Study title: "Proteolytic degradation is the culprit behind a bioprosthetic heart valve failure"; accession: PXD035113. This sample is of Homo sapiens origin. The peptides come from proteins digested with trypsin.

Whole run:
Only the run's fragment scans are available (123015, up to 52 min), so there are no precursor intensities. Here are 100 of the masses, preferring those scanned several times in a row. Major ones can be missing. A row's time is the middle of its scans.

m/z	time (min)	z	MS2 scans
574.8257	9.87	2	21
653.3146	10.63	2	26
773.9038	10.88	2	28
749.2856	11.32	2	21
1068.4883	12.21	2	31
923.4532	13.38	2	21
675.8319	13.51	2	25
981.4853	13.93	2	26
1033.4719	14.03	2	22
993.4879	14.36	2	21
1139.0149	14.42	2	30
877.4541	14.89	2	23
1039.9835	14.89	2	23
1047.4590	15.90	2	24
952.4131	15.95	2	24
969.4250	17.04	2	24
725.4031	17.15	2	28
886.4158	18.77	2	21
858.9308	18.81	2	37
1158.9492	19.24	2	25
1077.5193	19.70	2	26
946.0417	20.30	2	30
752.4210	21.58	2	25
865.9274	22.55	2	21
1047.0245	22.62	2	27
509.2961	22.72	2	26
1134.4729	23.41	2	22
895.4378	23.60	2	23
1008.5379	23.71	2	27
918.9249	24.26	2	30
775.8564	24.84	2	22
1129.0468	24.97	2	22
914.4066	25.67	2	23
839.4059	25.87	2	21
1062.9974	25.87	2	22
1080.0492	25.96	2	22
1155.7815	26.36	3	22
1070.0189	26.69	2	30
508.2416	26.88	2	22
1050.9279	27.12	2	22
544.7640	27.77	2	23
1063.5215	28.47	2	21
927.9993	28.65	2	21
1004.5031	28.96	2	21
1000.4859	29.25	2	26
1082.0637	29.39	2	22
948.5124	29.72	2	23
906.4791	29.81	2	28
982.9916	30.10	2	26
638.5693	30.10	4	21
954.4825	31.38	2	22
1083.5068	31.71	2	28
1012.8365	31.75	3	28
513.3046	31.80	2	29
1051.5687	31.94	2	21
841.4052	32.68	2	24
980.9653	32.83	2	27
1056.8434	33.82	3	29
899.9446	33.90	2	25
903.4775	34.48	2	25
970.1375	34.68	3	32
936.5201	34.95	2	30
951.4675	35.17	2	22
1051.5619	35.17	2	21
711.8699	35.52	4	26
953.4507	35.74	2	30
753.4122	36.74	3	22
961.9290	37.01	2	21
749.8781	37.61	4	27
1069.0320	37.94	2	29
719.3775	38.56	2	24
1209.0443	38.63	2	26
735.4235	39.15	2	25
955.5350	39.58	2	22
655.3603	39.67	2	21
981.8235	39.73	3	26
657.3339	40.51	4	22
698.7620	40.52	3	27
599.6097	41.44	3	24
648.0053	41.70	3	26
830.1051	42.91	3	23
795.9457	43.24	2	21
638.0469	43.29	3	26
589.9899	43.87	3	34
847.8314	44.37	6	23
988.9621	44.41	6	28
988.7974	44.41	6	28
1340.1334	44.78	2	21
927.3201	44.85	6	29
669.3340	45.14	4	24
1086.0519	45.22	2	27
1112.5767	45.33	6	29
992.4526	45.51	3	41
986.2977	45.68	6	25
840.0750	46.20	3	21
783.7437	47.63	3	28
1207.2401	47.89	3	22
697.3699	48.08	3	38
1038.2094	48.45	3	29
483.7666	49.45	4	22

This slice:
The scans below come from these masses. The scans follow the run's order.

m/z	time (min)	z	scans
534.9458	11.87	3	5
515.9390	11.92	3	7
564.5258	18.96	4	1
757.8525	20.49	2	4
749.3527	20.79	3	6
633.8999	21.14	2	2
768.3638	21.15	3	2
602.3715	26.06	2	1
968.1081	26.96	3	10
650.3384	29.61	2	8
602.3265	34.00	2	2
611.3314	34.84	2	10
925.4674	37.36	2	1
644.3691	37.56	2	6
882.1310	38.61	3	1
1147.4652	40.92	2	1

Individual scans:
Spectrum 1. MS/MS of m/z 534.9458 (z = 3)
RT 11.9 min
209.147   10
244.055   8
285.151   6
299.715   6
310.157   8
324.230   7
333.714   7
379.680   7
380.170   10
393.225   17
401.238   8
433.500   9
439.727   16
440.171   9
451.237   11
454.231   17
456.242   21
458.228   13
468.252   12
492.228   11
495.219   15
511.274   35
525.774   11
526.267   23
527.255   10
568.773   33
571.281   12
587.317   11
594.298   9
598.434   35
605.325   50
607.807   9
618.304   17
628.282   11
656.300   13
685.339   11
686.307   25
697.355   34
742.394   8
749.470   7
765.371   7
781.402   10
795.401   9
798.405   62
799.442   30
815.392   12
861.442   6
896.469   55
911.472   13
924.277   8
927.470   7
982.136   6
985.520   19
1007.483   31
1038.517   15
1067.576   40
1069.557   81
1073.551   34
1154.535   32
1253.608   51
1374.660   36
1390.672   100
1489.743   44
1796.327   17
Annotation: 605.33 = y5 | 896.47 = y7 +PH[+57.0215] | 1154.54 = y9 +EE | 1253.61 = y10 +V | 1390.67 = y11 +H | 1489.74 = y12 +V | 587.32 = y5-H2O | 781.40 = y6-H2O | 439.73 = y7-H2O++ | 1007.48 = y8-H2O | 568.77 = y9-H2O++ | 618.30 = y10-H2O++ | 495.22 = int HVEE
Best match: LVHVEEPH[+57.0215]TETVR (0.35)

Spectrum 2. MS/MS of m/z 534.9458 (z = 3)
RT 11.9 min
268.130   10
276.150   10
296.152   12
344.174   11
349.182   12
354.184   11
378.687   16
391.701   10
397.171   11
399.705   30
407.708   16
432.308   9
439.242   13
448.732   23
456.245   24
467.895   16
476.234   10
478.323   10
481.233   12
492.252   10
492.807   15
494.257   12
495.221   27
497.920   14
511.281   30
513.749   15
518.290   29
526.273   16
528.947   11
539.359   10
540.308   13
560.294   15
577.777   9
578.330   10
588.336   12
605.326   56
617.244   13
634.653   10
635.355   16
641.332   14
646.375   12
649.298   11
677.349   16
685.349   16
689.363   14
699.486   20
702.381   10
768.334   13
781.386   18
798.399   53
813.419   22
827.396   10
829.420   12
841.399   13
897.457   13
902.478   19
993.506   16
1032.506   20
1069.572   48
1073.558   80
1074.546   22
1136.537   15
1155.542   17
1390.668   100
Annotation: 605.33 = y5 | 448.73 = y7++ +PH[+57.0215] | 577.78 = y9++ +EE | 1390.67 = y11 +HV | 578.33 = b5 | 781.39 = y6-H2O | 1136.54 = y9-H2O | 689.36 = b6-H2O | 528.95 = precursor-H2O+++ | 495.22 = int HVEE
Best match: LVHVEEPH[+57.0215]TETVR (0.40)

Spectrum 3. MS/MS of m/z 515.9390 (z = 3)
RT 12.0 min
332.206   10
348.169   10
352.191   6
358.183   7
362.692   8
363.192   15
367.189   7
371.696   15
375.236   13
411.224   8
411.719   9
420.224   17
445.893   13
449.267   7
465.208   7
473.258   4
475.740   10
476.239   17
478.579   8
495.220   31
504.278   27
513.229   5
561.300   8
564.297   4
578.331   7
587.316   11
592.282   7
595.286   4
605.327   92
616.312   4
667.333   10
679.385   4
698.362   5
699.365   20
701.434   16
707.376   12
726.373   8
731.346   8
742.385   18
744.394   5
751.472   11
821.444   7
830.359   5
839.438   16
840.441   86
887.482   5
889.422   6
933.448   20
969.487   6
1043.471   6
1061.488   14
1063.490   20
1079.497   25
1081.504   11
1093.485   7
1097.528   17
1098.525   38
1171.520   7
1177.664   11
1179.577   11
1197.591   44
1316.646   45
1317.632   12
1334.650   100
Annotation: 375.24 = y3 +TVR | 504.28 = y4 +E | 605.33 = y5 +T | 742.39 = y6 +H | 371.70 = y6++ | 839.44 = y7 +P | 420.22 = y7++ | 1097.53 = y9 +EE | 667.33 = y11++ +HV | 578.33 = b5 | 707.38 = b6 +E | 587.32 = y5-H2O | 362.69 = y6-H2O++ | 475.74 = y8-H2O++ | 1179.58 = y10-NH3 | 332.21 = b3-H2O | 465.21 = int EPHT | 495.22 = int HVEE
Best match: LVHVEEPHTETVR (0.99)

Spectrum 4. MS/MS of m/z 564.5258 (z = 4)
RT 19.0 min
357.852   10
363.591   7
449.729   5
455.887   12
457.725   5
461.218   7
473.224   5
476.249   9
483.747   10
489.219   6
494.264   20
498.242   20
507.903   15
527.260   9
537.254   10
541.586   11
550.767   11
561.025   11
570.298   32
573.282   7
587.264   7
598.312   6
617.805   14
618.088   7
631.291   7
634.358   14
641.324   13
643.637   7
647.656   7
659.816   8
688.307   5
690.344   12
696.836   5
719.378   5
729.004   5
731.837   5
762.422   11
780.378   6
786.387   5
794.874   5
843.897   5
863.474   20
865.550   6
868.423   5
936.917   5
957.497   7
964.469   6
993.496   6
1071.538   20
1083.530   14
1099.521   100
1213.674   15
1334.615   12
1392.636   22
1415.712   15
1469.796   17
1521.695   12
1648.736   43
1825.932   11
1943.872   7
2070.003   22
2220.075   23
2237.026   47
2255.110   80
Annotation: 494.26 = y4 | 993.50 = y8 | 690.34 = y16+++ | 1099.52 = b9 | 1648.74 = b13 | 476.25 = y4-H2O | 473.22 = b8-NH3++ | 936.92 = b15-H2O++ | 1943.87 = b16-H2O | 1071.54 = a9
Best match: GEKNFRTEHYEEQIEAFK (0.90)

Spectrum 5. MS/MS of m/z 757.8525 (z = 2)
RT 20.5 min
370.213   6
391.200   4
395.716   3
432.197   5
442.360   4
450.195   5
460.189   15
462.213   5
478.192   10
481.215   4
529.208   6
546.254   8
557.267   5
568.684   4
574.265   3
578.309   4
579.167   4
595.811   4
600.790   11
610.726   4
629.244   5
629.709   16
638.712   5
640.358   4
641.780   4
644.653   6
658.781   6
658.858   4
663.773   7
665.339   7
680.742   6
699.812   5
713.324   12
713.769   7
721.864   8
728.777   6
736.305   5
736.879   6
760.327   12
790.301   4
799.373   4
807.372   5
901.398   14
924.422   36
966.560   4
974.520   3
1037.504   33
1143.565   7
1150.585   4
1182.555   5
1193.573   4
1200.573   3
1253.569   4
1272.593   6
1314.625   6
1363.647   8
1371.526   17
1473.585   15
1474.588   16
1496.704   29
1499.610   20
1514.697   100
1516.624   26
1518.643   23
Annotation: 665.34 = y5 | 924.42 = y8 +GSD | 1037.50 = y9 +I | 1200.57 = y10 +Y | 600.79 = y10++ | 1314.63 = y11 +N | 478.19 = b4 | 713.32 = b12++ | 1182.56 = y10-H2O | 460.19 = b4-H2O | 481.22 = b9-NH3++ | 450.20 = a4 | 1514.70 = precursor | 391.20 = int NYI
Best match: EANYIGSDKYFHA (0.99)

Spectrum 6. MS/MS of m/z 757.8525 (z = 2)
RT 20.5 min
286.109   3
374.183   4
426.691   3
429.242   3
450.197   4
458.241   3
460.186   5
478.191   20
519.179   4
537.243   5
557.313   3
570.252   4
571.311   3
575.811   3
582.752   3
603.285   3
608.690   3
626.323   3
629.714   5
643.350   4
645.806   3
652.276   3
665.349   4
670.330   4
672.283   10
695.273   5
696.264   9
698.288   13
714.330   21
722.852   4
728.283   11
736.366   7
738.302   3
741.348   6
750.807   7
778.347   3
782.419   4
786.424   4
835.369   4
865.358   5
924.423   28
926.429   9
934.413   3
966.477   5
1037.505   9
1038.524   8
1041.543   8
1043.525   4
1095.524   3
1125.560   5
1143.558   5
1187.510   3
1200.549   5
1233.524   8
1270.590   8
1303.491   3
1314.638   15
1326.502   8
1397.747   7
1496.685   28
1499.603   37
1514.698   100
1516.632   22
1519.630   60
The same precursor as scan 5 and at about the same time. Recurring here: scan 5's b4, y5, y8, y9 and y10.
Annotation: 374.18 = y3 +FHA | 537.24 = y4 +Y | 665.35 = y5 +K | 924.42 = y8 +GSD | 1037.51 = y9 +I | 1200.55 = y10 +Y | 478.19 = b4 | 460.19 = b4-H2O | 1270.59 = b11-H2O | 450.20 = a4 | 1514.70 = precursor
Best match: EANYIGSDKYFHA (0.80)

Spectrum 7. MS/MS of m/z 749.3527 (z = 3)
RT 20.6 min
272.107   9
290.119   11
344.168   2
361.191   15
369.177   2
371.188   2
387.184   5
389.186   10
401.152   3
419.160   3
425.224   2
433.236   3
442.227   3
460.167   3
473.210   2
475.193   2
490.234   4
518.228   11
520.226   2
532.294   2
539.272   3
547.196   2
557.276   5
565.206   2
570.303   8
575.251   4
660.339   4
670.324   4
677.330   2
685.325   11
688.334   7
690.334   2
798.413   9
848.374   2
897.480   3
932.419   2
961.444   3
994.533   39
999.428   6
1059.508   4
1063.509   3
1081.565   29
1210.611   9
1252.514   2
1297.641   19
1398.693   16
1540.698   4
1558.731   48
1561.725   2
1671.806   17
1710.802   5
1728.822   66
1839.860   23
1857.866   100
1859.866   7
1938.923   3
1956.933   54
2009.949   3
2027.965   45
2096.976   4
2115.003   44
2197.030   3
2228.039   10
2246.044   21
Annotation: 433.24 = y4 | 570.30 = y5 +H | 685.33 = y6 +D | 798.41 = y7 +I | 897.48 = y8 +V | 994.53 = y9 +P | 1081.57 = y10 +S | 1210.61 = y11 +E | 1297.64 = y12 +S | 1398.69 = y13 +T | 1558.73 = y14 +C[+57.0215] | 1671.81 = y15 +I | 1728.82 = y16 +G | 1857.87 = y17 +E | 1956.93 = y18 +V | 2027.97 = y19 +A | 2115.00 = y20 +S | 290.12 = b3 +MSA | 389.19 = b4 +V | 518.23 = b5 +E | 575.25 = b6 +G | 688.33 = b7 +I | 848.37 = b8 +C[+57.0215] | 1252.51 = b12 | 1561.73 = b15 +PVI | 1540.70 = y14-H2O | 1710.80 = y16-H2O | 1839.86 = y17-H2O | 1938.92 = y18-H2O | 2009.95 = y19-H2O | 2096.98 = y20-H2O | 272.11 = b3-H2O | 670.32 = b7-H2O | 361.19 = a4 | 490.23 = a5 | 660.34 = a7 | 2246.04 = precursor
Best match: MSAVEGIC[+57.0215]TSESPVIDHQGTK (0.99)

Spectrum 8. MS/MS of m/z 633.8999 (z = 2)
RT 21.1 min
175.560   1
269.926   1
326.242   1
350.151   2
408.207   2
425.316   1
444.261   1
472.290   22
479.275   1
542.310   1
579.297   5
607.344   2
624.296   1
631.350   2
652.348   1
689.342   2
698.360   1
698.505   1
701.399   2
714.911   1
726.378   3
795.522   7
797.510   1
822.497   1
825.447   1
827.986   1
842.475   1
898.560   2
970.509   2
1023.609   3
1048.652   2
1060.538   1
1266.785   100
Annotation: 472.29 = y4 | 842.48 = y7 +VRD | 326.24 = b3 +LIV | 425.32 = b4 +V | 795.52 = b7 +VRD | 726.38 = y6-NH3 | 825.45 = y7-NH3 | 1023.61 = y9-NH3
Best match: LIVVVRDPVTR (0.90)

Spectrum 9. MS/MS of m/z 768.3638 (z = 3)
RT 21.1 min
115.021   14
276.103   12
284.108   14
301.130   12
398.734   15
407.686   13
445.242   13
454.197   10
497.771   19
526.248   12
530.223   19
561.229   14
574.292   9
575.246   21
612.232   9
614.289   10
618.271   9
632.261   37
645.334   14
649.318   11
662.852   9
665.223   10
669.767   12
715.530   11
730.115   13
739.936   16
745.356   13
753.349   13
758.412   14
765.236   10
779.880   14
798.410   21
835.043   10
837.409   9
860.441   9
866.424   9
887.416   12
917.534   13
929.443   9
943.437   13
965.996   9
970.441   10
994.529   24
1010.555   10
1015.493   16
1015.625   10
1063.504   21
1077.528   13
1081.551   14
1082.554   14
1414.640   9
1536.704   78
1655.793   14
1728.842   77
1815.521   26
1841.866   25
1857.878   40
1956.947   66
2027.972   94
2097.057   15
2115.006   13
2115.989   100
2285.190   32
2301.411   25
Against scan 7, the neutral mass is about 57.03 Da heavier. The peaks in common include that scan's y7, y9, y10, y16, y17, y18, y19 and y20. Moved by the same mass: that scan's b7 to 745.36.
Annotation: 798.41 = y7 | 994.53 = y9 +PV | 497.77 = y9++ | 1081.55 = y10 +S | 649.32 = y12++ +SE | 1728.84 = y16 | 1857.88 = y17 +E | 929.44 = y17++ | 1956.95 = y18 +V | 2027.97 = y19 +A | 2115.01 = y20 +S | 276.10 = b2 +[+57.0215]-MS | 575.25 = b5 +AVE | 632.26 = b6 +G | 745.36 = b7 +I | 970.44 = y18-NH3++ | 1082.55 = y10 iso1
Best match: [+57.0215]-MSAVEGIC[+57.0215]TSESPVIDHQGTK (0.75); M[+57.0215]SAVEGIC[+57.0215]TSESPVIDHQGTK (0.10)

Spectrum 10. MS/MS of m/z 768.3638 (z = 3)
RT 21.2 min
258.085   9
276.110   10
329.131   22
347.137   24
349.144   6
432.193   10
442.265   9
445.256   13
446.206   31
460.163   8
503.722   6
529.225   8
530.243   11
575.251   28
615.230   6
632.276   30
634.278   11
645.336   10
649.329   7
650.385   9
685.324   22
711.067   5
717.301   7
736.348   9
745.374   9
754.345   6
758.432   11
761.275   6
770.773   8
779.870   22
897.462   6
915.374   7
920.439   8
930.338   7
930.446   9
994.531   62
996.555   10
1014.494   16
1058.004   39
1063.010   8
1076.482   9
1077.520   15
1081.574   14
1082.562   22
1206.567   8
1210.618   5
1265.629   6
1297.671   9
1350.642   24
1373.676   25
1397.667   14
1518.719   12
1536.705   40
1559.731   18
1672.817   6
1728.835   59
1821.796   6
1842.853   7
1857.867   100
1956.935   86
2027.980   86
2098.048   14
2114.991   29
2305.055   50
Relative to scan 7, this peptide measures about 57.03 Da heavier. Recurring here: that scan's y9, y10, y11, y16, y17, y18, y19 and y20. Moved by the same mass: scan 7's b5 to 575.25, b6 to 632.28.
Annotation: 685.32 = y6 | 897.46 = y8 +VI | 994.53 = y9 +P | 1081.57 = y10 +S | 1210.62 = y11 +E | 649.33 = y12++ +S | 779.87 = y14++ +C[+57.0215]T | 1728.84 = y16 +GI | 1857.87 = y17 +E | 1956.94 = y18 +V | 2027.98 = y19 +A | 1014.49 = y19++ | 2114.99 = y20 +S | 1058.00 = y20++ | 347.14 = b3 +[+57.0215]-MSA | 446.21 = b4 +V | 575.25 = b5 +E | 632.28 = b6 +G | 920.44 = y17-H2O++ | 329.13 = b3-H2O | 432.19 = int GIC[+57.0215]T
Best match: [+57.0215]-MSAVEGIC[+57.0215]TSESPVIDHQGTK (0.65); M[+57.0215]SAVEGIC[+57.0215]TSESPVIDHQGTK (0.20)

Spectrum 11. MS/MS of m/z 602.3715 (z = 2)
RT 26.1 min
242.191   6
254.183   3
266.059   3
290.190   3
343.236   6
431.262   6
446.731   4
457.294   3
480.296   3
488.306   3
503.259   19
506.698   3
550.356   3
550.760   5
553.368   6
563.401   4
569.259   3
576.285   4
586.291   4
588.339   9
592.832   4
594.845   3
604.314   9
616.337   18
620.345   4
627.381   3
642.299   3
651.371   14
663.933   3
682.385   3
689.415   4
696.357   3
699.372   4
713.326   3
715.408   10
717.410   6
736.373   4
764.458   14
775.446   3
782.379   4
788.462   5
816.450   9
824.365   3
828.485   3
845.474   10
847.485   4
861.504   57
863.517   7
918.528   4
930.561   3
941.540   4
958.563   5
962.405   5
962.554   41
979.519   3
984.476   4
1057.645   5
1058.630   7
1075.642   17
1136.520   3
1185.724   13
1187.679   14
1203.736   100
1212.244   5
Annotation: 488.31 = y4 | 651.37 = y5 +Y | 764.46 = y6 +L | 861.50 = y7 +P | 431.26 = y7++ | 962.55 = y8 +T | 1075.64 = y9 +L | 242.19 = b2 +KL | 343.24 = b3 +T | 553.37 = b5 +PL | 845.47 = b7 +YE | 958.56 = b8 +L | 1057.65 = b9 +V | 1058.63 = y9-NH3 | 941.54 = b8-NH3 | 1203.74 = precursor | 616.34 = int PLYEL | 715.41 = int PLYELV
Best match: KLTPLYELVK (0.99)

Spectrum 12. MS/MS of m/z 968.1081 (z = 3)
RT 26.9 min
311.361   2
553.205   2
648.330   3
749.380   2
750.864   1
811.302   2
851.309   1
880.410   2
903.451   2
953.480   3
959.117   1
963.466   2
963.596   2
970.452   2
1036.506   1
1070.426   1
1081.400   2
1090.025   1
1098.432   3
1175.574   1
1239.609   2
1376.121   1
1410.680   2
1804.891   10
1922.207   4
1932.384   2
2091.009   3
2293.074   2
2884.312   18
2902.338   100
Annotation: 648.33 = y11++ | 1410.68 = y12 +N[+0.9840] | 1804.89 = y16 | 953.48 = y17++ +T | 1090.03 = y19++ +SW | 2293.07 = y20 +N | 1175.57 = y21++ +G | 1239.61 = y22++ +Q | 553.21 = b4 | 811.30 = b7 +GNS | 1098.43 = b9 +WT | 1081.40 = b9-NH3 | 2902.34 = precursor
Best match: YTC[+57.0215]QGNSWTPPISN[+0.9840]SLTC[+57.0215]EKDTLTK (0.90)

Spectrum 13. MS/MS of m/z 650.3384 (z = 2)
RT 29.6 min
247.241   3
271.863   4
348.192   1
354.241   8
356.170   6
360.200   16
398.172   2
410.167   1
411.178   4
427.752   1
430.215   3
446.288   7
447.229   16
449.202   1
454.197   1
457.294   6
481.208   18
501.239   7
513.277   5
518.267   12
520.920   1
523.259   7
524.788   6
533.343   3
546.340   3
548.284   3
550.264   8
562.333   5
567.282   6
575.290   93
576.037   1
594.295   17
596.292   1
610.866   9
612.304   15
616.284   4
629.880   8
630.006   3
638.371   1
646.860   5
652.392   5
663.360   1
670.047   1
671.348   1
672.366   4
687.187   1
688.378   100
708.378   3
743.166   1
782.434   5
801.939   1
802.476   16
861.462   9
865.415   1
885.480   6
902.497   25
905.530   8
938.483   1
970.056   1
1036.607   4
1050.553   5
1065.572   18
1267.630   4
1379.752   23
Annotation: 360.20 = y3 +GQR | 447.23 = y4 +S | 518.27 = y5 +A | 575.29 = y6 +G | 688.38 = y7 +I | 1065.57 = y10 +YTL | 398.17 = b3 +AYY | 612.30 = b5 +TL | 501.24 = y5-NH3 | 671.35 = y7-NH3 | 885.48 = y9-NH3 | 481.21 = b4-H2O | 594.30 = b5-H2O
Best match: AYYTLIGASGQR (0.99)

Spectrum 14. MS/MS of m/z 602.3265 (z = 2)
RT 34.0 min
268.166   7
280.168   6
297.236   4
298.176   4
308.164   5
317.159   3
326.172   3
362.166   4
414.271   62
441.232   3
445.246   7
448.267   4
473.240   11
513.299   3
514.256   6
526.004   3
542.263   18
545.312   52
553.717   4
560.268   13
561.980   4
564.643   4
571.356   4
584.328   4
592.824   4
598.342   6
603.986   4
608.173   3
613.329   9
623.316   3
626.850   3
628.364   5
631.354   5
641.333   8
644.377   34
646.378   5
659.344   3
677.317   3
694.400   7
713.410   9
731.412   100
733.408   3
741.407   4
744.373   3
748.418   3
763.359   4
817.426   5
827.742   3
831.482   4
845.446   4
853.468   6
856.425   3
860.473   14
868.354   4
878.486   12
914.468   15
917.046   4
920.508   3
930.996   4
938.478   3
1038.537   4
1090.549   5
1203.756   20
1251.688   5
Annotation: 414.27 = y4 | 545.31 = y5 +M | 644.38 = y6 +V | 731.41 = y7 +S | 878.49 = y8 +F | 326.17 = b3 +ET[-18.0106]L | 473.24 = b4 +F | 560.27 = b5 +S | 659.34 = b6 +V | 713.41 = y7-H2O | 860.47 = y8-H2O | 308.16 = b3-H2O | 542.26 = b5-H2O | 641.33 = b6-H2O | 298.18 = a3 | 445.25 = a4 | 268.17 = int PGL
Best match: ET[-18.0106]LFSVMPGLK (0.55); E[-18.0106]TLFSVMPGLK (0.35)

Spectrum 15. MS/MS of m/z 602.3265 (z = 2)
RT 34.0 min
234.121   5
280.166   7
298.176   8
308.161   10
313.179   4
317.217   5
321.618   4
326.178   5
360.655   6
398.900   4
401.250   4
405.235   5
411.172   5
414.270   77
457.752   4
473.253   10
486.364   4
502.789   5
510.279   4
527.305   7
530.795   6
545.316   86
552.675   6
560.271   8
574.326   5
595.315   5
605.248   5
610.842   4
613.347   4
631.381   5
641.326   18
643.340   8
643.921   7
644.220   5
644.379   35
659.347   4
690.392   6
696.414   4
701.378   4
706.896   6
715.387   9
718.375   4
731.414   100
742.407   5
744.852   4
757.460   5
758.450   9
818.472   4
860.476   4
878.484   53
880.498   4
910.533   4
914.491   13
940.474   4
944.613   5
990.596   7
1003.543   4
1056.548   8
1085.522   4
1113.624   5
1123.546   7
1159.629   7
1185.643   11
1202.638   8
Annotation: none
Best match: no peptide assigned

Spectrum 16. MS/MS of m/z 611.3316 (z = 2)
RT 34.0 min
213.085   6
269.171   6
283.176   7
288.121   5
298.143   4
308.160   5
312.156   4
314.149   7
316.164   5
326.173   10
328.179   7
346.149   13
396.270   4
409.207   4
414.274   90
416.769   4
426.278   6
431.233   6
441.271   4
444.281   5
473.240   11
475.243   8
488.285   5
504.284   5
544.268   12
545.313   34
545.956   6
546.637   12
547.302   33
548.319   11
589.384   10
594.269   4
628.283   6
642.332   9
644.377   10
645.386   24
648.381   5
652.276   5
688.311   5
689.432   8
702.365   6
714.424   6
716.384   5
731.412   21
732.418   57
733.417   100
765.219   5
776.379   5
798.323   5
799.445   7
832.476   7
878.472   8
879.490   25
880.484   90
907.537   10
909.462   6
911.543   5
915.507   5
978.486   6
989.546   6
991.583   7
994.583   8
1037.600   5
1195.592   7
Annotation: 414.27 = y4 | 545.31 = y5 +M | 644.38 = y6 +V | 731.41 = y7 +S | 878.47 = y8 +F | 991.58 = y9 +L | 431.23 = y8-NH3++ | 213.09 = b2-H2O | 326.17 = b3-H2O | 473.24 = b4-H2O
Best match: ETLFSVMPGLK (0.99)

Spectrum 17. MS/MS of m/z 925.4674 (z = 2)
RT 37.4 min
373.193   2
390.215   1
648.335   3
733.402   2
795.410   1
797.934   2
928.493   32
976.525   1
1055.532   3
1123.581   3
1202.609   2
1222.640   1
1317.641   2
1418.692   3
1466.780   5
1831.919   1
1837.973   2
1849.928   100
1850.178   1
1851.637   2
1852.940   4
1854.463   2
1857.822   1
Annotation: 1055.53 = y8 | 1202.61 = y9 +F | 1317.64 = y10 +D | 1418.69 = y11 +T | 648.34 = b6 | 795.41 = b7 +F
Best match: KFGVTDFPSC[+57.0215]YLLFR (0.90)

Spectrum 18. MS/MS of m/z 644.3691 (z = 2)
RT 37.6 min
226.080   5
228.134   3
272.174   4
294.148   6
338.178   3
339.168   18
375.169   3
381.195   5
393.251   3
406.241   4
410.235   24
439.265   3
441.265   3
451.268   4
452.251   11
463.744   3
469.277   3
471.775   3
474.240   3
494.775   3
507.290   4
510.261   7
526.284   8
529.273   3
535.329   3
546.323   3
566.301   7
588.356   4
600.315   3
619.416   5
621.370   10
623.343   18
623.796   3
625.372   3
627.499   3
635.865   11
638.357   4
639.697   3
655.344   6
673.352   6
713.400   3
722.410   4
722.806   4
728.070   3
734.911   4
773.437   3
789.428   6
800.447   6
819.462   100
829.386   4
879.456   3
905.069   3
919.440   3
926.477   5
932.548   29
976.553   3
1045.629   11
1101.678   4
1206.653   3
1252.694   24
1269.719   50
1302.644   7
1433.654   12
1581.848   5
Annotation: 819.46 = y7 | 410.24 = y7++ | 932.55 = y8 +I | 1045.63 = y9 +L | 339.17 = b3-NH3 | 451.27 = b4-H2O | 635.87 = precursor-NH3++
Best match: NQLIISNAKMR (0.75)

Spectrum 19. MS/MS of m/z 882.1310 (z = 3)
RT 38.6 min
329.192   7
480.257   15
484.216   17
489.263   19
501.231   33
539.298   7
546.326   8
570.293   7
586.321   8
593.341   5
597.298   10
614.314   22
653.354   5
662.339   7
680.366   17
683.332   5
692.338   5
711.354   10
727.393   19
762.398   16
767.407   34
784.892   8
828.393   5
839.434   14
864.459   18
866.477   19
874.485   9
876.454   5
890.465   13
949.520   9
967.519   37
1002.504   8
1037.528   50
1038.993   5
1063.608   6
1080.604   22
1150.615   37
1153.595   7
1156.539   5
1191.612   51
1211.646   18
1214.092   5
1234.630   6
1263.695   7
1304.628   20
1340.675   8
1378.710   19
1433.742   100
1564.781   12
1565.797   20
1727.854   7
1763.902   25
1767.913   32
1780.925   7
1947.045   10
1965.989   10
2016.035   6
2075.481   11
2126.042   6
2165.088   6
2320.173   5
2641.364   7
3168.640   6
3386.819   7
Annotation: 480.26 = y4 | 593.34 = y5 +I | 680.37 = y6 +S | 767.41 = y7 +S | 866.48 = y8 +V | 967.52 = y9 +T | 1080.60 = y10 +L | 1211.65 = y11 +M | 1340.68 = y12 +E | 727.39 = y13++ +L | 784.89 = y14++ +D | 1150.62 = y20++ | 489.26 = b9++ | 1191.61 = b11 +VD | 1433.74 = b13 +LE | 1564.78 = b14 +M | 839.43 = b15++ +L | 949.52 = y9-H2O | 662.34 = y12-NH3++ | 1763.90 = y16-NH3 | 1153.60 = b22-NH3++ | 876.45 = precursor-NH3+++ | 1565.80 = b14 iso1
Best match: SLSGPREHIVDLEMLTVSSIGTFR (0.99)
Further peaks fit a co-eluting peptide: SNALDIIFQTDLTGQK/2 at m/z 882.46, with 501.23 = b5 | 546.33 = y5 | 614.31 = b6 | 762.40 = y7 | 1037.53 = y9 | 1263.70 = y11

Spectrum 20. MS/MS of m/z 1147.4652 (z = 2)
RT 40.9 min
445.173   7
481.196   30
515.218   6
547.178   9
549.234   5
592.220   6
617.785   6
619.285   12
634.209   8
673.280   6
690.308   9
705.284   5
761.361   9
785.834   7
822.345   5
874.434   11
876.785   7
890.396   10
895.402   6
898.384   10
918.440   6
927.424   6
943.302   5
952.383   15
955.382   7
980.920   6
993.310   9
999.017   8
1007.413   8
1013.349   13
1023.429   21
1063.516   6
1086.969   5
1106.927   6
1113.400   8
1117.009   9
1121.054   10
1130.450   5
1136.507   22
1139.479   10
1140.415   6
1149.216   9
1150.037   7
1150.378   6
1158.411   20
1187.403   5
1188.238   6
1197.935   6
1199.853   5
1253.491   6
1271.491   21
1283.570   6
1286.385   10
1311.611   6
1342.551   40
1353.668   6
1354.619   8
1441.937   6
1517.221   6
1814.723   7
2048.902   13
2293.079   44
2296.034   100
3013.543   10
Annotation: 481.20 = y4 | 952.38 = y8 | 1023.43 = y9 +A | 1136.51 = y10 +L | 1283.57 = y11 +F | 1354.62 = y12 +A | 1158.41 = b10 | 1271.49 = b11 +L | 1342.55 = b12 +A | 592.22 = y5-H2O | 547.18 = b5-H2O | 634.21 = b6-H2O | 1140.42 = b10-H2O | 1253.49 = b11-H2O
Best match: DTTC[+57.0215]SSC[+57.0215]QAFLANLDEFAED (0.90)

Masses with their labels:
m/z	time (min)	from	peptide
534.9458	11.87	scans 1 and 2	LVHVEEPH[+57.0215]TETVR (only a guess)
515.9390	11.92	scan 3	LVHVEEPHTETVR
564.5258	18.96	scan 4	GEKNFRTEHYEEQIEAFK
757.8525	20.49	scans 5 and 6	EANYIGSDKYFHA
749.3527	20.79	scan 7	MSAVEGIC[+57.0215]TSESPVIDHQGTK
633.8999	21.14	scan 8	LIVVVRDPVTR
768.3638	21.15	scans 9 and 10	[+57.0215]-MSAVEGIC[+57.0215]TSESPVIDHQGTK (site uncertain)
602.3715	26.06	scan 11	KLTPLYELVK
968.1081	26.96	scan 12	YTC[+57.0215]QGNSWTPPISN[+0.9840]SLTC[+57.0215]EKDTLTK
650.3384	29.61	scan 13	AYYTLIGASGQR
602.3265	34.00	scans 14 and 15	ET[-18.0106]LFSVMPGLK (site uncertain)
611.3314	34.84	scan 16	ETLFSVMPGLK
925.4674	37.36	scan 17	KFGVTDFPSC[+57.0215]YLLFR
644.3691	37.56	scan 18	NQLIISNAKMR (uncertain)
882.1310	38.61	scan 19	SLSGPREHIVDLEMLTVSSIGTFR
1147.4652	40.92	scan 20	DTTC[+57.0215]SSC[+57.0215]QAFLANLDEFAED